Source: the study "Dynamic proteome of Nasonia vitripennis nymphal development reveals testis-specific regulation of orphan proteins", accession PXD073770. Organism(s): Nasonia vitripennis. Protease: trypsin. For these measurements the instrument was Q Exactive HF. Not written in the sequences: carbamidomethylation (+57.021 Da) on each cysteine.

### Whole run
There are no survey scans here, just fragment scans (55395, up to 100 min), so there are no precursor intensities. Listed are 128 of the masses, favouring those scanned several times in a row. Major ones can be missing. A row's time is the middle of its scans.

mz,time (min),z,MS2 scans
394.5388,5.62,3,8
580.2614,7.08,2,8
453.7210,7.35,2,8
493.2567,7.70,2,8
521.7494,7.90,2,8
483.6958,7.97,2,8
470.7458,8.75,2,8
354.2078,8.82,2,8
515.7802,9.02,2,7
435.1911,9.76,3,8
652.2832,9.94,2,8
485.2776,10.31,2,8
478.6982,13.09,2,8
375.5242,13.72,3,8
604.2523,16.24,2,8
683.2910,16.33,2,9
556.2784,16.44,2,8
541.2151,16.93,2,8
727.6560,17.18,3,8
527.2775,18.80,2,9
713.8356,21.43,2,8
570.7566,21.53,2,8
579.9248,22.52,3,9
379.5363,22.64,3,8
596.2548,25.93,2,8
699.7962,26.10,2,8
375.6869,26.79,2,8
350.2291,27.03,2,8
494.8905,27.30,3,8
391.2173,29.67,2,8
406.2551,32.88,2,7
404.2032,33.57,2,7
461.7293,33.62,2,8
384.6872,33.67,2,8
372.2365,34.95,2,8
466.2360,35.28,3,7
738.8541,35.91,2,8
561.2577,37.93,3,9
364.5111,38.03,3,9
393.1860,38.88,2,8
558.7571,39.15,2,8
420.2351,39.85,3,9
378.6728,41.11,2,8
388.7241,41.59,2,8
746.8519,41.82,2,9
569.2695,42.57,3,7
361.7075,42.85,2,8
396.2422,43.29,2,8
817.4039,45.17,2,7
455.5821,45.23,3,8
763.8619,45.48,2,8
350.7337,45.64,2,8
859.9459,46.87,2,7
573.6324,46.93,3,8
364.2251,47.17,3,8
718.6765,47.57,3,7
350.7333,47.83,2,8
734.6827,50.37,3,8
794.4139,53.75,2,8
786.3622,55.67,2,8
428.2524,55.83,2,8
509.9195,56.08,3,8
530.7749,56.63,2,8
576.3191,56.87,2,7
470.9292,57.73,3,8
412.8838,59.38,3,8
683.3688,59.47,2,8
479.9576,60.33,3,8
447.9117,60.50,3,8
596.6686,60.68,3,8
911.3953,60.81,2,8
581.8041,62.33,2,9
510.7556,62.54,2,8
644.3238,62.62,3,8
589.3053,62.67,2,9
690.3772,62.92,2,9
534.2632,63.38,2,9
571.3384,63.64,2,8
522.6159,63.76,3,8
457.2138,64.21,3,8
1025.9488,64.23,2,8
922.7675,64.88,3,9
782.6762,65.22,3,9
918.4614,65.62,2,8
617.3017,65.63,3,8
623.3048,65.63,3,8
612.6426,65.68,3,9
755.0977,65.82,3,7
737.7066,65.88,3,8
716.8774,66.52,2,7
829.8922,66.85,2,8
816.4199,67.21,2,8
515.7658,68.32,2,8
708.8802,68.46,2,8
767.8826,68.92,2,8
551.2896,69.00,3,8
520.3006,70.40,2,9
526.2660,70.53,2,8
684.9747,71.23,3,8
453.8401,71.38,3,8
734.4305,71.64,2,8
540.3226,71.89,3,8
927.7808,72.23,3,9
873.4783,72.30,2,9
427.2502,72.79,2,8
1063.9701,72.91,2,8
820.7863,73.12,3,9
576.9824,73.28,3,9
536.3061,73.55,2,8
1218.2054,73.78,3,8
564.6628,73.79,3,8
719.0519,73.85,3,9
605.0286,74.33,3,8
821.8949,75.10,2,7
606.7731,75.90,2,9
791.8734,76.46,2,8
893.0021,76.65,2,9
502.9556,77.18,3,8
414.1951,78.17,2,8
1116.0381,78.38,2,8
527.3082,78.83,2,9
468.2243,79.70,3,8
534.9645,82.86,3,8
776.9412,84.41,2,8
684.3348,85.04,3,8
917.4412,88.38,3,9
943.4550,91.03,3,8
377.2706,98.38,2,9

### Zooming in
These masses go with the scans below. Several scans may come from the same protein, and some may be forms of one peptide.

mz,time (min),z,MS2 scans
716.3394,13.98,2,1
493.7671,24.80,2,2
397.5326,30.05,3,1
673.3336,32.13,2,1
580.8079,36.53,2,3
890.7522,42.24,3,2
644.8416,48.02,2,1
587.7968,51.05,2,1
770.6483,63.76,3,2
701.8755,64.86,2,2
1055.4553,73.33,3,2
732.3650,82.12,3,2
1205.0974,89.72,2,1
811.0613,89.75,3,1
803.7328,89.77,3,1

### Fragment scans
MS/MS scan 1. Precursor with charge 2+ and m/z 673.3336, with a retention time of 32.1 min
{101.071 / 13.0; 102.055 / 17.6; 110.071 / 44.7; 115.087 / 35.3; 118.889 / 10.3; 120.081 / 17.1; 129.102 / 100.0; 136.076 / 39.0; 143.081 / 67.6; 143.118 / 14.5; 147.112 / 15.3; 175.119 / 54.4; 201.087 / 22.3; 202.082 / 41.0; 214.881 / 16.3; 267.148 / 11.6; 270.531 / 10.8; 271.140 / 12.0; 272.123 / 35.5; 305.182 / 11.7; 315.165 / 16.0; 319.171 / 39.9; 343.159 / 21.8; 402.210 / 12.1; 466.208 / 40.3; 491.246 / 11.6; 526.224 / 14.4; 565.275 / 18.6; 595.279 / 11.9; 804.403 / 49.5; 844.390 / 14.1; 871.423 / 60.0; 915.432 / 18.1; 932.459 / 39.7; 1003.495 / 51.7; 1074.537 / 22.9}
Best match: AAEAAQEALADSAK 99%
Source protein: GYF domain-containing protein (A0A7M7G3J2)
Identified fragments: 101.07 immonium Q; 102.06 immonium E; 115.09 a(2); 129.10 y(1)-H2O; 143.08 b(2); 147.11 y(1); 271.14 internal-AAQ; 272.12 b(3); 305.18 y(3); 315.17 a(4); 343.16 b(4); 491.25 y(5); 804.40 y(8); 915.43 y(9)-NH3; 932.46 y(9); 1003.50 y(10); 1074.54 y(11)

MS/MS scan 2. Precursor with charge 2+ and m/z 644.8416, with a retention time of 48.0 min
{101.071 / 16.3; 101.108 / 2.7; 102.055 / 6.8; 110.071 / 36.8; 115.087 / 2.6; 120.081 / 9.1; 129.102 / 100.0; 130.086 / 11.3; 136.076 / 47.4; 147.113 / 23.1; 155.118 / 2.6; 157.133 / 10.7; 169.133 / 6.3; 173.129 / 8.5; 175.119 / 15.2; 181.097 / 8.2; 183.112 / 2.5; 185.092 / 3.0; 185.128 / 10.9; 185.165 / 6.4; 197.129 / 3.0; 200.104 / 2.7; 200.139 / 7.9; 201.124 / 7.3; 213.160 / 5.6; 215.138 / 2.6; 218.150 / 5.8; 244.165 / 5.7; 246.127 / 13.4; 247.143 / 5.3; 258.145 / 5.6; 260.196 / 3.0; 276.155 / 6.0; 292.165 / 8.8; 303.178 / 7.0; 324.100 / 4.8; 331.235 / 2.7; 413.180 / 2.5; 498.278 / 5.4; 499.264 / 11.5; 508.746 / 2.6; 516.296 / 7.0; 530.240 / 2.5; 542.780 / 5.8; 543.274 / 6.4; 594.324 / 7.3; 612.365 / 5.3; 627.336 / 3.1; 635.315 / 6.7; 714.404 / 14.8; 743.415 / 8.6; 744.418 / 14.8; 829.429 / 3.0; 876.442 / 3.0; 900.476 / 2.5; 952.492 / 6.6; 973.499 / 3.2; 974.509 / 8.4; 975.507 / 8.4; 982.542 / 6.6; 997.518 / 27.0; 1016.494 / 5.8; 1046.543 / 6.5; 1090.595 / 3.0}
Best match: YKPADPEDLLK 99%
Source protein: EF-hand domain-containing protein (A0A7M7HE30)
Identified fragments: 101.11 immonium K; 102.06 immonium E; 129.10 y(1)-H2O; 130.09 y(1)-NH3; 136.08 immonium Y; 147.11 y(1); 260.20 y(2); 292.17 b(2); 499.26 y(9)^2; 714.40 y(6); 829.43 y(7); 900.48 y(8); 997.52 y(9)

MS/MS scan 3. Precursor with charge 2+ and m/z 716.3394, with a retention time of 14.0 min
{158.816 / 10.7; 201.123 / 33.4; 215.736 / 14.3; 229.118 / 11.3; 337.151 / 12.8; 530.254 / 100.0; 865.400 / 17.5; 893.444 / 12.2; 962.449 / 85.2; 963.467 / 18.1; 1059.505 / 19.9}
Best match: EVSGPPGGGATNSSSK 90%
Source protein: Exonuclease domain-containing protein (A0A7M7M1M4)
Identified fragments: 201.12 a(2); 229.12 b(2); 530.25 y(12)^2; 865.40 y(10); 962.45 y(11); 1059.51 y(12)

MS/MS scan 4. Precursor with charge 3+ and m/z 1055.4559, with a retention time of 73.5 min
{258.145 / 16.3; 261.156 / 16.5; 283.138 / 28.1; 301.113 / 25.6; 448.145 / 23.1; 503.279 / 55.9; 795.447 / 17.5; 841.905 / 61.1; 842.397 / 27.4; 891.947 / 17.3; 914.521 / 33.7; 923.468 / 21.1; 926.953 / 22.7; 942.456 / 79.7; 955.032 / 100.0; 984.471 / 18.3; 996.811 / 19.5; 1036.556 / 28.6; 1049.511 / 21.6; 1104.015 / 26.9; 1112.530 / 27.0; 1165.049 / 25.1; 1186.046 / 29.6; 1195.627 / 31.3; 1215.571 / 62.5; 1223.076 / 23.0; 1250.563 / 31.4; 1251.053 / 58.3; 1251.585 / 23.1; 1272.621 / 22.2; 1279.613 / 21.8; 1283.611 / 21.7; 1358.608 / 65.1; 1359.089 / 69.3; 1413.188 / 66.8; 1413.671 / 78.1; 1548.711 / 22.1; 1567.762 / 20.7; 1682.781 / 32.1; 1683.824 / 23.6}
Best match: no confident match

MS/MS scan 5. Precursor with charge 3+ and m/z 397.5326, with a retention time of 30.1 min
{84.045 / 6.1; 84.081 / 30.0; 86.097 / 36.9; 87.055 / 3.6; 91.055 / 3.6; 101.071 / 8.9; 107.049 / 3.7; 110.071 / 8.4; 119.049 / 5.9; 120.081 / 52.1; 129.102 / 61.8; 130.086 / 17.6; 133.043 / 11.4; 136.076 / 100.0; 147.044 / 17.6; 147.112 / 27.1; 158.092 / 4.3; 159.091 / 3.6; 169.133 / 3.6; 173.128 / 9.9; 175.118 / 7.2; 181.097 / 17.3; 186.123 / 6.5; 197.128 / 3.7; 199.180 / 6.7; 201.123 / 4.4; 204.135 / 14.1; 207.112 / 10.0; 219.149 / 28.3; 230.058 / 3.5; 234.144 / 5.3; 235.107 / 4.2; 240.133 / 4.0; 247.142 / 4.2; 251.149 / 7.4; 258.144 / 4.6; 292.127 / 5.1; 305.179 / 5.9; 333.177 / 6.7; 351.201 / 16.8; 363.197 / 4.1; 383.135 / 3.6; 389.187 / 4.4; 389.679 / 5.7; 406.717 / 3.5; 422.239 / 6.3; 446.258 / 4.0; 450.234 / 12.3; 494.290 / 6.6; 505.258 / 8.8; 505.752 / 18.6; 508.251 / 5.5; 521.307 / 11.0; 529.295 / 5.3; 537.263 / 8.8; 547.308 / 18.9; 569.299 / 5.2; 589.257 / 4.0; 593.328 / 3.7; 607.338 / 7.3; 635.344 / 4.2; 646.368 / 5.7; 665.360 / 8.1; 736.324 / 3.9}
Best match: YQSFKDFQK 99%
Source protein: RNA helicase (100113749, A0A7M7QR09)
Identified fragments: 84.05 immonium Q-NH3; 84.08 immonium K-NH3; 101.07 immonium Q; 120.08 immonium F; 129.10 y(1)-H2O; 130.09 y(1)-NH3; 136.08 immonium Y; 147.11 y(1); 258.14 y(2)-NH3; 292.13 b(2); 406.72 y(6)^2; 422.24 y(3); 450.23 y(7)^2; 505.26 y(8)-H2O^2; 505.75 y(8)-NH3^2; 537.26 y(4); 665.36 y(5)

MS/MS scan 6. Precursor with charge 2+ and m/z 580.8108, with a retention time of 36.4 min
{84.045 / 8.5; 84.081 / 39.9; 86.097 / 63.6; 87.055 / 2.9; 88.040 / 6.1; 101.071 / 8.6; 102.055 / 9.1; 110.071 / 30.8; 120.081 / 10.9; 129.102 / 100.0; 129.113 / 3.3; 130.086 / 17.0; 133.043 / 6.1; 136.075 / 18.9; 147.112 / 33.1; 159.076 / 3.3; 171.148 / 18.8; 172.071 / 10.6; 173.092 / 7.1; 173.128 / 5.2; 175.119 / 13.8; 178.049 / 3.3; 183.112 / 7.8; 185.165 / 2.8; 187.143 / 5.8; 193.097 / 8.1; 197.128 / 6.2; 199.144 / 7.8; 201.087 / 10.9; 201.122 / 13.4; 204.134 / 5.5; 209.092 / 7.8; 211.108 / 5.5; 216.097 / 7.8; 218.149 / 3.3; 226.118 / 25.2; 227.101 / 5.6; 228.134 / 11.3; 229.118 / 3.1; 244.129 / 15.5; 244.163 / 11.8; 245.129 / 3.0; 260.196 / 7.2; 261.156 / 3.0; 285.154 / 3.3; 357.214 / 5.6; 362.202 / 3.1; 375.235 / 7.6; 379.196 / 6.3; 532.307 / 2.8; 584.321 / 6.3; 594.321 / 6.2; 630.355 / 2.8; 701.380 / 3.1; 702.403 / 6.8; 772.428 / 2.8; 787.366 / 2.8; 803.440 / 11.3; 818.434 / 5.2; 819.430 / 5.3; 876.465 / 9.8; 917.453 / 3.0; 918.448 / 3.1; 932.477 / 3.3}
Best match: NGLGPQGGYIGK 90%
Source protein: Synaptosomal-associated protein (A0A7M7H3W6)
Identified fragments: 84.05 immonium Q-NH3; 84.08 immonium K-NH3; 86.10 immonium L/I; 87.06 a(1); 101.07 immonium Q; 129.10 y(1)-H2O; 130.09 y(1)-NH3; 136.08 immonium Y; 147.11 y(1); 172.07 b(2); 204.13 y(2); 228.13 internal-GLG; 285.15 b(3); 594.32 y(6); 819.43 y(8)

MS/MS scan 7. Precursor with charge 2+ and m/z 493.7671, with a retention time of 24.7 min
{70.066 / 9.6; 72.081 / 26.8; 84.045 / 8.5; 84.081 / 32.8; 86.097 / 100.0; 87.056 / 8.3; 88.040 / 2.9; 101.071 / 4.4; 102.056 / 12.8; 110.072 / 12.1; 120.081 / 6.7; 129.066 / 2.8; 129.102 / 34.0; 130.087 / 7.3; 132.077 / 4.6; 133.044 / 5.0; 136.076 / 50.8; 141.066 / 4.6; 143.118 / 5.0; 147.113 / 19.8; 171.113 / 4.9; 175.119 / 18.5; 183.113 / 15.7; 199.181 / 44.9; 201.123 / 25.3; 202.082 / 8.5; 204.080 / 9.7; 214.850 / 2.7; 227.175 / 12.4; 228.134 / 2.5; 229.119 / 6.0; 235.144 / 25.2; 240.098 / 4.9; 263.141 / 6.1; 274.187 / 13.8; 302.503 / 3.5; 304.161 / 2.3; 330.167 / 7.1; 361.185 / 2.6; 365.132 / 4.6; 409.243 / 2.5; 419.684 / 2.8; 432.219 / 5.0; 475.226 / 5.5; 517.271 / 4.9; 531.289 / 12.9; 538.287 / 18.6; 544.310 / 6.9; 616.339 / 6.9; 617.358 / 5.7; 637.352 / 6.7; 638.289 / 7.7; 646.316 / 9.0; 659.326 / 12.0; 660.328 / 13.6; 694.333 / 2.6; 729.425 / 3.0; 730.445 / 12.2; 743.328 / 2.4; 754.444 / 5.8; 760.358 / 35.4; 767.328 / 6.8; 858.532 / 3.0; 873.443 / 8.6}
Best match: ILNDVQER 99%
Source protein: RNA helicase (100113749, A0A7M7QR09)
Identified fragments: 72.08 immonium V; 84.05 immonium E-H2O; 86.10 immonium L/I; 87.06 immonium N; 88.04 immonium D; 101.07 immonium Q; 102.06 immonium E; 175.12 y(1); 199.18 a(2); 227.18 b(2); 304.16 y(2); 432.22 y(3); 531.29 y(4); 538.29 b(5)-NH3; 646.32 y(5); 743.33 y(6)-NH3; 760.36 y(6); 873.44 y(7)
Probably co-isolated: AETNEAVEYNGER (3+, m/z 494.56): 361.19 y(3); 475.23 y(4); 638.29 y(5); 767.33 y(6)

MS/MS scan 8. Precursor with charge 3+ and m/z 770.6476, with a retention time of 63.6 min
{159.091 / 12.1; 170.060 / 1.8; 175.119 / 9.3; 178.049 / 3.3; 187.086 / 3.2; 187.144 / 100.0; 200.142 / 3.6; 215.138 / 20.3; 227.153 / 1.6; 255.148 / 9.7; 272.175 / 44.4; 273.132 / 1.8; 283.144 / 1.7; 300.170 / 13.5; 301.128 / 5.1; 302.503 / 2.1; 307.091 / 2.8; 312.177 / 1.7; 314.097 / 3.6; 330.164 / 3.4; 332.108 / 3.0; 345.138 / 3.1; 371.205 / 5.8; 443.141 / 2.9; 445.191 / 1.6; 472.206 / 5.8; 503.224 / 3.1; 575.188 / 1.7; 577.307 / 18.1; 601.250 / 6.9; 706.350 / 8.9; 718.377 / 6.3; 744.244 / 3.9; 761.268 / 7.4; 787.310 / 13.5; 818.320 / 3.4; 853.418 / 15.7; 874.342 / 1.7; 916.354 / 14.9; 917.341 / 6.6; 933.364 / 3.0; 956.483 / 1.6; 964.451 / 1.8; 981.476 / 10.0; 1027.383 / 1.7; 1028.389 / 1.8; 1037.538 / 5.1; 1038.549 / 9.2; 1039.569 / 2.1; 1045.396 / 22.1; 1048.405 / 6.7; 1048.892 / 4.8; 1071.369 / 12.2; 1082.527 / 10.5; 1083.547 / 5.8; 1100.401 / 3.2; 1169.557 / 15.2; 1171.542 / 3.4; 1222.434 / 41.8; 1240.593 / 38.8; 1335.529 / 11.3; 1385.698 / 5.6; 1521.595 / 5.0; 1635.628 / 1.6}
Best match: no confident match

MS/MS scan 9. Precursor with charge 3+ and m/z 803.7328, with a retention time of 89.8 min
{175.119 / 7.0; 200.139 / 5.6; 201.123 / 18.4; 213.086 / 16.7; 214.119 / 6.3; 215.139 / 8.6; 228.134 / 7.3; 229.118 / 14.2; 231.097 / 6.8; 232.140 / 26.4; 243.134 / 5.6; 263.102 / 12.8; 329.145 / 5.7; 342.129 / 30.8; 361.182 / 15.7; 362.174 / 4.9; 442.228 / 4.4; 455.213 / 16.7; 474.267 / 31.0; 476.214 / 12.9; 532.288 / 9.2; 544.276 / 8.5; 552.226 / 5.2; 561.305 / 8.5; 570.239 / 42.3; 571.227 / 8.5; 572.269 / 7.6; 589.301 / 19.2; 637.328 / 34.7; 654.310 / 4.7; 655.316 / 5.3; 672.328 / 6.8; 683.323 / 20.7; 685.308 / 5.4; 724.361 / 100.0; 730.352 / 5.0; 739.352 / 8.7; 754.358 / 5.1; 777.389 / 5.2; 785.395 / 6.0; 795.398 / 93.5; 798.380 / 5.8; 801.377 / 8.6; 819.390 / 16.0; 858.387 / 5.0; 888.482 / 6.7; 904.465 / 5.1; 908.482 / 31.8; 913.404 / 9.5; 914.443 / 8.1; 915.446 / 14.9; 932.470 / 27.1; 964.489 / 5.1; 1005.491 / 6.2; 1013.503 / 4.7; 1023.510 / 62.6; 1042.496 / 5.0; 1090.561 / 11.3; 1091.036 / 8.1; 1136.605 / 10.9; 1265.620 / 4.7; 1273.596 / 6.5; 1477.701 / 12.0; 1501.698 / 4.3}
Best match: FDVNITELPDEIDLASYIEGR 99%
Source protein: RNA helicase (100113749, A0A7M7QR09)
Identified fragments: 175.12 y(1); 200.14 internal-NI-CO; 201.12 internal-ID-CO; 213.09 internal-PD; 214.12 internal-VN; 215.14 internal-IT; 228.13 internal-NI; 229.12 internal-ID; 231.10 internal-TE; 232.14 y(2); 243.13 internal-EL; 263.10 b(2); 329.15 internal-DVN; 342.13 internal-PDE; 361.18 y(3); 362.17 b(3); 442.23 internal-DVNI; 455.21 internal-ELPD; 474.27 y(4); 476.21 b(4); 561.31 a(5); 570.24 internal-PDEID; 572.27 b(5)-NH3; 589.30 b(5); 637.33 y(5); 672.33 b(6)-H2O; 683.32 internal-PDEIDL; 724.36 y(6); 730.35 y(13)-H2O^2; 777.39 y(7)-H2O; 795.40 y(7); 801.38 b(7)-H2O; 819.39 b(7); 908.48 y(8); 915.45 b(8)-NH3; 932.47 b(8); 1005.49 y(9)-H2O; 1023.51 y(9); 1273.60 b(11); 1477.70 y(13); 1501.70 b(13)

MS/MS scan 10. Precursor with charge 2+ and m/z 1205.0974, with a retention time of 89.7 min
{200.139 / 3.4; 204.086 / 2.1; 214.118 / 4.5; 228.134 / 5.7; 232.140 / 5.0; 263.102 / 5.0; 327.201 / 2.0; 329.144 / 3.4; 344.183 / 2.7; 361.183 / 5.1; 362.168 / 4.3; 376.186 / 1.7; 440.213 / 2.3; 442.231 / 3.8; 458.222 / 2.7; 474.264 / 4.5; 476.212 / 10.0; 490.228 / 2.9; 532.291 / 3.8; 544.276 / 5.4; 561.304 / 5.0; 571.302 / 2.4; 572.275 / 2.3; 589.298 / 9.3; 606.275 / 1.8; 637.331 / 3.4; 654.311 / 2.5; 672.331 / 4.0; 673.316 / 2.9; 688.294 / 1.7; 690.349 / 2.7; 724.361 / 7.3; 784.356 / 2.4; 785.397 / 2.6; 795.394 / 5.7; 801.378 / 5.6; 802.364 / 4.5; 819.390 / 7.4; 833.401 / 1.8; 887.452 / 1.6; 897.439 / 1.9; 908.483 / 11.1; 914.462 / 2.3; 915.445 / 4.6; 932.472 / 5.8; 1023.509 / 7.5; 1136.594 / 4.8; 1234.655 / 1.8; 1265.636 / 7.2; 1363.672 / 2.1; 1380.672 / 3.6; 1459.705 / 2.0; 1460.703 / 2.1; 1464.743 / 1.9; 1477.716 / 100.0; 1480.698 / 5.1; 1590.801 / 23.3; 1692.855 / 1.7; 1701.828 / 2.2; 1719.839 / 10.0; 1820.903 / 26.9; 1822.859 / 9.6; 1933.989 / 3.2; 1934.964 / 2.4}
The same neutral mass as scan 9, in a different charge state and at about the same time. Recurring here: scan 9's y(3), y(4), y(5), y(6), y(7), y(8), y(9) and y(13).
Best match: FDVNITELPDEIDLASYIEGR 99%
Source protein: RNA helicase (100113749, A0A7M7QR09)
Identified fragments: 200.14 internal-NI-CO; 214.12 internal-VN; 228.13 internal-NI; 232.14 y(2); 263.10 b(2); 327.20 internal-VNI; 329.14 internal-DVN; 344.18 internal-ITE; 361.18 y(3); 362.17 b(3); 442.23 internal-DVNI; 458.22 internal-NITE; 474.26 y(4); 476.21 b(4); 561.30 a(5); 572.28 b(5)-NH3; 589.30 b(5); 637.33 y(5); 672.33 b(6)-H2O; 673.32 b(6)-NH3; 690.35 b(6); 724.36 y(6); 795.39 y(7); 801.38 b(7)-H2O; 802.36 b(7)-NH3; 819.39 b(7); 908.48 y(8); 914.46 b(8)-H2O; 915.45 b(8)-NH3; 932.47 b(8); 1023.51 y(9); 1136.59 y(10); 1265.64 y(11); 1380.67 y(12); 1459.71 y(13)-H2O; 1460.70 y(13)-NH3; 1477.72 y(13); 1590.80 y(14); 1701.83 y(15)-H2O; 1719.84 y(15); 1820.90 y(16); 1933.99 y(17)

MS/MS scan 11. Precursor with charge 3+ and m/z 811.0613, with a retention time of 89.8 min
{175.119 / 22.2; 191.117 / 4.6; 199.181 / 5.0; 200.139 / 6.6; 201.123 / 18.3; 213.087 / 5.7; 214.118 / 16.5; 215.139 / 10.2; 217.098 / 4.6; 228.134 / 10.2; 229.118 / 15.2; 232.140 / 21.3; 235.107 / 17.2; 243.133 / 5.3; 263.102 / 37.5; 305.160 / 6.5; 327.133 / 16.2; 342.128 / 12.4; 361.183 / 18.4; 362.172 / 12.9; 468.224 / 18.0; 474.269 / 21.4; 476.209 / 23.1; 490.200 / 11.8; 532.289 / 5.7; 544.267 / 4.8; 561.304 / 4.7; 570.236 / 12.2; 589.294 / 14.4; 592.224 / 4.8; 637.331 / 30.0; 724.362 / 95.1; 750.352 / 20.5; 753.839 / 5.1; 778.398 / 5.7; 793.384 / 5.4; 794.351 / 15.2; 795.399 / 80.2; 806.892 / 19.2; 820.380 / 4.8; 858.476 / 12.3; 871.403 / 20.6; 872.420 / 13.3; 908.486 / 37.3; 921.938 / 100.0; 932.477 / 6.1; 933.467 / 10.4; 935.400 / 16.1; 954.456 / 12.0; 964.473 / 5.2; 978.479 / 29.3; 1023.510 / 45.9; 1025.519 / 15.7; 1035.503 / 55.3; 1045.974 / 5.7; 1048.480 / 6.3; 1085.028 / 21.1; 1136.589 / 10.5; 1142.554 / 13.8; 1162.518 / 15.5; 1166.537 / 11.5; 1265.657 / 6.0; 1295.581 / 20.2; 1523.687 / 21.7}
Against scan 10, the neutral mass is about 21.98 Da heavier. Shared peaks include that scan's y(4), y(5), y(6), y(7), y(8), y(9), y(10) and y(11).
Best match: FDVNITELPDEIDLASYIEGR with a sodium ion in place of a proton (+21.982 Da) (unlocalised) 90%
Source protein: RNA helicase (100113749, A0A7M7QR09)
Identified fragments: 175.12 y(1); 200.14 internal-NI-CO; 201.12 internal-ID-CO; 214.12 internal-VN; 215.14 internal-IT; 228.13 internal-NI; 229.12 internal-ID; 232.14 y(2); 235.11 a(2); 243.13 internal-EL; 263.10 b(2); 361.18 y(3); 362.17 b(3); 474.27 y(4); 476.21 b(4); 561.30 a(5); 589.29 b(5); 592.22 internal-PD(na)EID; 637.33 y(5); 724.36 y(6); 750.35 y(13)^2; 795.40 y(7); 806.89 y(14)^2; 871.40 y(15)^2; 908.49 y(8); 921.94 y(16)^2; 932.48 b(8); 978.48 y(17)^2; 1023.51 y(9); 1035.50 y(18)^2; 1085.03 y(19)^2; 1136.59 y(10); 1142.55 y(20)^2; 1166.54 b(10); 1265.66 y(11); 1295.58 b(11); 1523.69 b(13)

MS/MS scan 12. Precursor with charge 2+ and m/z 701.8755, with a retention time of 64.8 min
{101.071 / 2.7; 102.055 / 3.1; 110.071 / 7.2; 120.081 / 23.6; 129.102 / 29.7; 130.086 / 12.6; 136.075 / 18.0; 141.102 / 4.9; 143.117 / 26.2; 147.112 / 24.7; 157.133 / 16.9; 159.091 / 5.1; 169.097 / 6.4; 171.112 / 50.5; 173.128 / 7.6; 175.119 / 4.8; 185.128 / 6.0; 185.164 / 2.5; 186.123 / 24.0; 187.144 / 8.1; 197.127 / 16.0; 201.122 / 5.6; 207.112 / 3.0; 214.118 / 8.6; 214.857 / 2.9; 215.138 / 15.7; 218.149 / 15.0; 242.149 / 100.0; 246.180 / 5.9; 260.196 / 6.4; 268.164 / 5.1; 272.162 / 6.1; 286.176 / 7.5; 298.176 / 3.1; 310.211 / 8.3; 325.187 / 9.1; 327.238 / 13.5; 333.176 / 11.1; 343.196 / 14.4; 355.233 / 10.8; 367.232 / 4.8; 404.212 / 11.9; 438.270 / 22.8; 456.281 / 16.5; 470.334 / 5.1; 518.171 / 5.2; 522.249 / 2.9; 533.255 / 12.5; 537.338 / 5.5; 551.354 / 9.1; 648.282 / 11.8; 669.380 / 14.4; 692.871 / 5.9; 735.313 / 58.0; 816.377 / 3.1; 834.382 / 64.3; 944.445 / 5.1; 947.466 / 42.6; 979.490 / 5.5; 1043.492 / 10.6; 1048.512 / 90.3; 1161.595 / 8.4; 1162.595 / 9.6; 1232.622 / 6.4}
Best match: GLAITLVSDEADAK 99%
Source protein: a variant or close relative of RNA helicase (100113749, A0A7M7QR09)
Identified fragments: 102.06 immonium E; 129.10 y(1)-H2O; 130.09 y(1)-NH3; 143.12 a(2); 147.11 y(1); 157.13 internal-LA-CO; 171.11 b(2); 185.13 internal-LA; 187.14 internal-IT-CO; 197.13 internal-IT-H2O; 201.12 y(2)-NH3; 215.14 internal-IT; 218.15 y(2); 242.15 b(3); 268.16 internal-AIT-H2O; 286.18 internal-AIT; 327.24 a(4); 333.18 y(3); 355.23 b(4); 404.21 y(4); 438.27 b(5)-H2O; 456.28 b(5); 533.26 y(5); 551.35 b(6)-H2O; 648.28 y(6); 692.87 parent-H2O^2; 735.31 y(7); 816.38 y(8)-H2O; 834.38 y(8); 947.47 y(9); 1048.51 y(10); 1161.60 y(11); 1162.60 y(11)+i; 1232.62 y(12)

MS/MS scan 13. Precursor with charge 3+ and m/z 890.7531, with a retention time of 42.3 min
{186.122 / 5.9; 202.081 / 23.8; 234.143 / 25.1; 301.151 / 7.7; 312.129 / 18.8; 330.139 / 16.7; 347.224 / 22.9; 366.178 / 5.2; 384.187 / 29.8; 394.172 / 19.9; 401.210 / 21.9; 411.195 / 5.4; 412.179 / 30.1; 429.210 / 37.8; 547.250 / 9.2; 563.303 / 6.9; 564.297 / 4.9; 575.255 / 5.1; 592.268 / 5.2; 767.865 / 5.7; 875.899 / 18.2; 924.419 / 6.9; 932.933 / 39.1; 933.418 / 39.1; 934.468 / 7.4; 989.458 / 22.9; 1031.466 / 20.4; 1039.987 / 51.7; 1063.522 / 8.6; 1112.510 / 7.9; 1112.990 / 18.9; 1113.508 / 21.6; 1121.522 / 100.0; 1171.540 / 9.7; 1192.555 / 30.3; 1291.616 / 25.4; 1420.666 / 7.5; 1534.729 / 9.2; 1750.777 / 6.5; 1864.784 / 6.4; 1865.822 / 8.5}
Best match: GASNVYTINSENEVEENKETDISK 99%
Source protein: EF-hand domain-containing protein (A0A7M7HE30)
Identified fragments: 202.08 internal-SN; 234.14 y(2); 301.15 internal-SNV; 312.13 b(4)-H2O; 330.14 b(4); 347.22 y(3); 401.21 a(5); 411.20 b(5)-H2O; 412.18 b(5)-NH3; 429.21 b(5); 563.30 y(5); 575.26 b(6)-NH3; 592.27 b(6); 767.87 y(13)^2; 875.90 y(15)^2; 924.42 y(16)-NH3^2; 932.93 y(16)^2; 934.47 y(8); 989.46 y(17)^2; 1031.47 y(18)-NH3^2; 1039.99 y(18)^2; 1063.52 y(9); 1112.51 y(19)-H2O^2; 1112.99 y(19)-NH3^2; 1121.52 y(19)^2; 1192.56 y(10); 1291.62 y(11); 1420.67 y(12); 1534.73 y(13); 1750.78 y(15)

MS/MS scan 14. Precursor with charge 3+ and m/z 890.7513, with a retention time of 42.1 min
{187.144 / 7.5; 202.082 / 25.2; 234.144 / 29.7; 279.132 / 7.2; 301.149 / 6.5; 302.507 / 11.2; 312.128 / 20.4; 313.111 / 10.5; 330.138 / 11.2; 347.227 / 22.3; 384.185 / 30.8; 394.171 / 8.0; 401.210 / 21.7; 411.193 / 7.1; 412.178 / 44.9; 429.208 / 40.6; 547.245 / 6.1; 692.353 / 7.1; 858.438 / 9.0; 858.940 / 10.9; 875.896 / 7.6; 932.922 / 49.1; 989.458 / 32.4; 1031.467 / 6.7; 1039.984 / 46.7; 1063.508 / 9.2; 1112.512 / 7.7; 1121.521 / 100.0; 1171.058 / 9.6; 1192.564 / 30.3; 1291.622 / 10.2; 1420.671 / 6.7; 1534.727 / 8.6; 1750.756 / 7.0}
The same precursor as scan 13 and at about the same time. The peaks in common include scan 13's y(11), y(12), y(13), y(15)^2, y(16)^2, y(17)^2, y(18)^2 and y(19)^2.
Best match: GASNVYTINSENEVEENKETDISK 99%
Source protein: EF-hand domain-containing protein (A0A7M7HE30)
Identified fragments: 202.08 internal-SN; 234.14 y(2); 301.15 internal-SNV; 312.13 b(4)-H2O; 313.11 b(4)-NH3; 330.14 b(4); 347.23 y(3); 401.21 a(5); 411.19 b(5)-H2O; 412.18 b(5)-NH3; 429.21 b(5); 692.35 y(6); 875.90 y(15)^2; 932.92 y(16)^2; 989.46 y(17)^2; 1031.47 y(18)-NH3^2; 1039.98 y(18)^2; 1063.51 y(9); 1112.51 y(19)-H2O^2; 1121.52 y(19)^2; 1171.06 y(20)^2; 1192.56 y(10); 1291.62 y(11); 1420.67 y(12); 1534.73 y(13)

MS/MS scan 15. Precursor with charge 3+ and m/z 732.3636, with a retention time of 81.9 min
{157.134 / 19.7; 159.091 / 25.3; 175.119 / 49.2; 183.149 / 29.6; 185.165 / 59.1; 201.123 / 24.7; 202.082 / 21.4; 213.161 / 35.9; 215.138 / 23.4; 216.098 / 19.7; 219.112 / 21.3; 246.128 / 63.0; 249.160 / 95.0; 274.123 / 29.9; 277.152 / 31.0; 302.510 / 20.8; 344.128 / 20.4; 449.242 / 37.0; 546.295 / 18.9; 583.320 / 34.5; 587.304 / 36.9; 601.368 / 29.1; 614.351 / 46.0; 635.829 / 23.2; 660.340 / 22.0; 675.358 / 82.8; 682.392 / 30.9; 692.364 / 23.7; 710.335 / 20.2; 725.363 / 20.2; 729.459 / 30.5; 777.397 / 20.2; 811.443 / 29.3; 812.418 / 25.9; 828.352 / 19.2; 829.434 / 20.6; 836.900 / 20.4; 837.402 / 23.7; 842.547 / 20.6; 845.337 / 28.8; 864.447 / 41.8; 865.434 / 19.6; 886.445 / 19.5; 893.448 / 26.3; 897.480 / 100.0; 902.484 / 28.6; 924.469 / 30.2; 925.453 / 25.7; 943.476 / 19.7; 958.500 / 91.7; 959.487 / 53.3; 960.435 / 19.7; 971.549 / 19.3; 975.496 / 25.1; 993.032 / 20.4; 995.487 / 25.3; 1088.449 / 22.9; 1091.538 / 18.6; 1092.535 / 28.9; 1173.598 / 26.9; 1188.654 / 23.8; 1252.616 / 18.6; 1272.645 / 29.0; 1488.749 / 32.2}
Best match: LYNSDLSESNIFEVLEGHK selected as M+1 85%
Source protein: Nucleoporin Nup37 (100122854, A0A7M7GGB0)
Identified fragments: 249.16 a(2); 277.15 b(2); 583.32 y(5); 682.39 y(6); 811.44 y(7); 893.45 y(16)-H2O^2; 958.50 y(8); 1272.65 y(11); 1488.75 y(13)

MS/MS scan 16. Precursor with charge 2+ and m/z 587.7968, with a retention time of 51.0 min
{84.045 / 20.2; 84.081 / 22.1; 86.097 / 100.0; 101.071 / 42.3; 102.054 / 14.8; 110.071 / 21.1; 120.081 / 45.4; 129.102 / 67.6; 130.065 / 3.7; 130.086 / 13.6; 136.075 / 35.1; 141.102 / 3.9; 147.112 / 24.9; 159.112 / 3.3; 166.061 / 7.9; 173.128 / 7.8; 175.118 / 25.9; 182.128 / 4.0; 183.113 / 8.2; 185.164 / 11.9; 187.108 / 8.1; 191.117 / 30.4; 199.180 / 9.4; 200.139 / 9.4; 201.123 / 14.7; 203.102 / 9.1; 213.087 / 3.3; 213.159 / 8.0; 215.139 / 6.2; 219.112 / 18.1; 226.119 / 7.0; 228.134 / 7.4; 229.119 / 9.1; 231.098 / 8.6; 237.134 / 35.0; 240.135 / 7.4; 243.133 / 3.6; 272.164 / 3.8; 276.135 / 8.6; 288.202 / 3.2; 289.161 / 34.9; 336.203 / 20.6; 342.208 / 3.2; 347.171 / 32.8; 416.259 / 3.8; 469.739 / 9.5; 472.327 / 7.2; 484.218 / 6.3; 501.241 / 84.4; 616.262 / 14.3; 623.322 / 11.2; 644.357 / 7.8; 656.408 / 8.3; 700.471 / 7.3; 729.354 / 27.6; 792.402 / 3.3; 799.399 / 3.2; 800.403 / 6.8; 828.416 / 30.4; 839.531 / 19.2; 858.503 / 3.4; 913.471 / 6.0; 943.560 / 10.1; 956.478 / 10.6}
Best match: AFQVLDPDNR 99%
Source protein: EF-hand domain-containing protein (A0A7M7HE30)
Identified fragments: 84.05 immonium Q-NH3; 86.10 immonium L/I; 101.07 immonium Q; 120.08 immonium F; 175.12 y(1); 185.16 internal-VL-CO; 191.12 a(2); 200.14 internal-QV-CO; 201.12 internal-LD-CO; 213.09 internal-DP; 213.16 internal-VL; 219.11 b(2); 228.13 internal-QV; 229.12 internal-LD; 276.14 internal-FQ; 289.16 y(2); 347.17 b(3); 469.74 y(8)-H2O^2; 484.22 y(4)-NH3; 501.24 y(4); 616.26 y(5); 729.35 y(6); 828.42 y(7); 956.48 y(8)

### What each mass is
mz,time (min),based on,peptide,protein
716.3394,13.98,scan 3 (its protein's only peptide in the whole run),EVSGPPGGGATNSSSK,Exonuclease domain-containing protein (A0A7M7M1M4) (rests on one peptide)
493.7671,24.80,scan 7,ILNDVQER,RNA helicase (A0A7M7QR09)
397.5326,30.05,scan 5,YQSFKDFQK,RNA helicase (A0A7M7QR09)
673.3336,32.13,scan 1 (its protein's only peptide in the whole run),AAEAAQEALADSAK,GYF domain-containing protein (A0A7M7G3J2) (rests on one peptide)
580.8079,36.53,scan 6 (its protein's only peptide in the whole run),NGLGPQGGYIGK,Synaptosomal-associated protein (A0A7M7H3W6) (rests on one peptide)
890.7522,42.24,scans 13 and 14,GASNVYTINSENEVEENKETDISK,EF-hand domain-containing protein (A0A7M7HE30)
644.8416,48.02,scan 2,YKPADPEDLLK,EF-hand domain-containing protein (A0A7M7HE30)
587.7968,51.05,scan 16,AFQVLDPDNR,EF-hand domain-containing protein (A0A7M7HE30)
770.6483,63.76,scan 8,no label,-
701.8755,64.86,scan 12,GLAITLVSDEADAK,a variant or close relative of RNA helicase (A0A7M7QR09)
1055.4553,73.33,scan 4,no label,-
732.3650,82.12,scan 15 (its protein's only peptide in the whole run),LYNSDLSESNIFEVLEGHK selected as M+1,Nucleoporin Nup37 (A0A7M7GGB0) (rests on one peptide)
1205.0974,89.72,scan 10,FDVNITELPDEIDLASYIEGR,RNA helicase (A0A7M7QR09)
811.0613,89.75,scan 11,FDVNITELPDEIDLASYIEGR with a sodium ion in place of a proton (+21.982 Da); the site is not settled,RNA helicase (A0A7M7QR09)
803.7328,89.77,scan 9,FDVNITELPDEIDLASYIEGR,RNA helicase (A0A7M7QR09)

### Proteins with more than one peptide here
- Scans 2, 13, 14 and 16: 3 peptides of EF-hand domain-containing protein (A0A7M7HE30). These scans cover residues 85-105 and 157-180 of its 189 residues.
- Scans 5, 7, 9, 10, 11 and 12: 4 peptides of RNA helicase (100113749, A0A7M7QR09) or of its close relatives.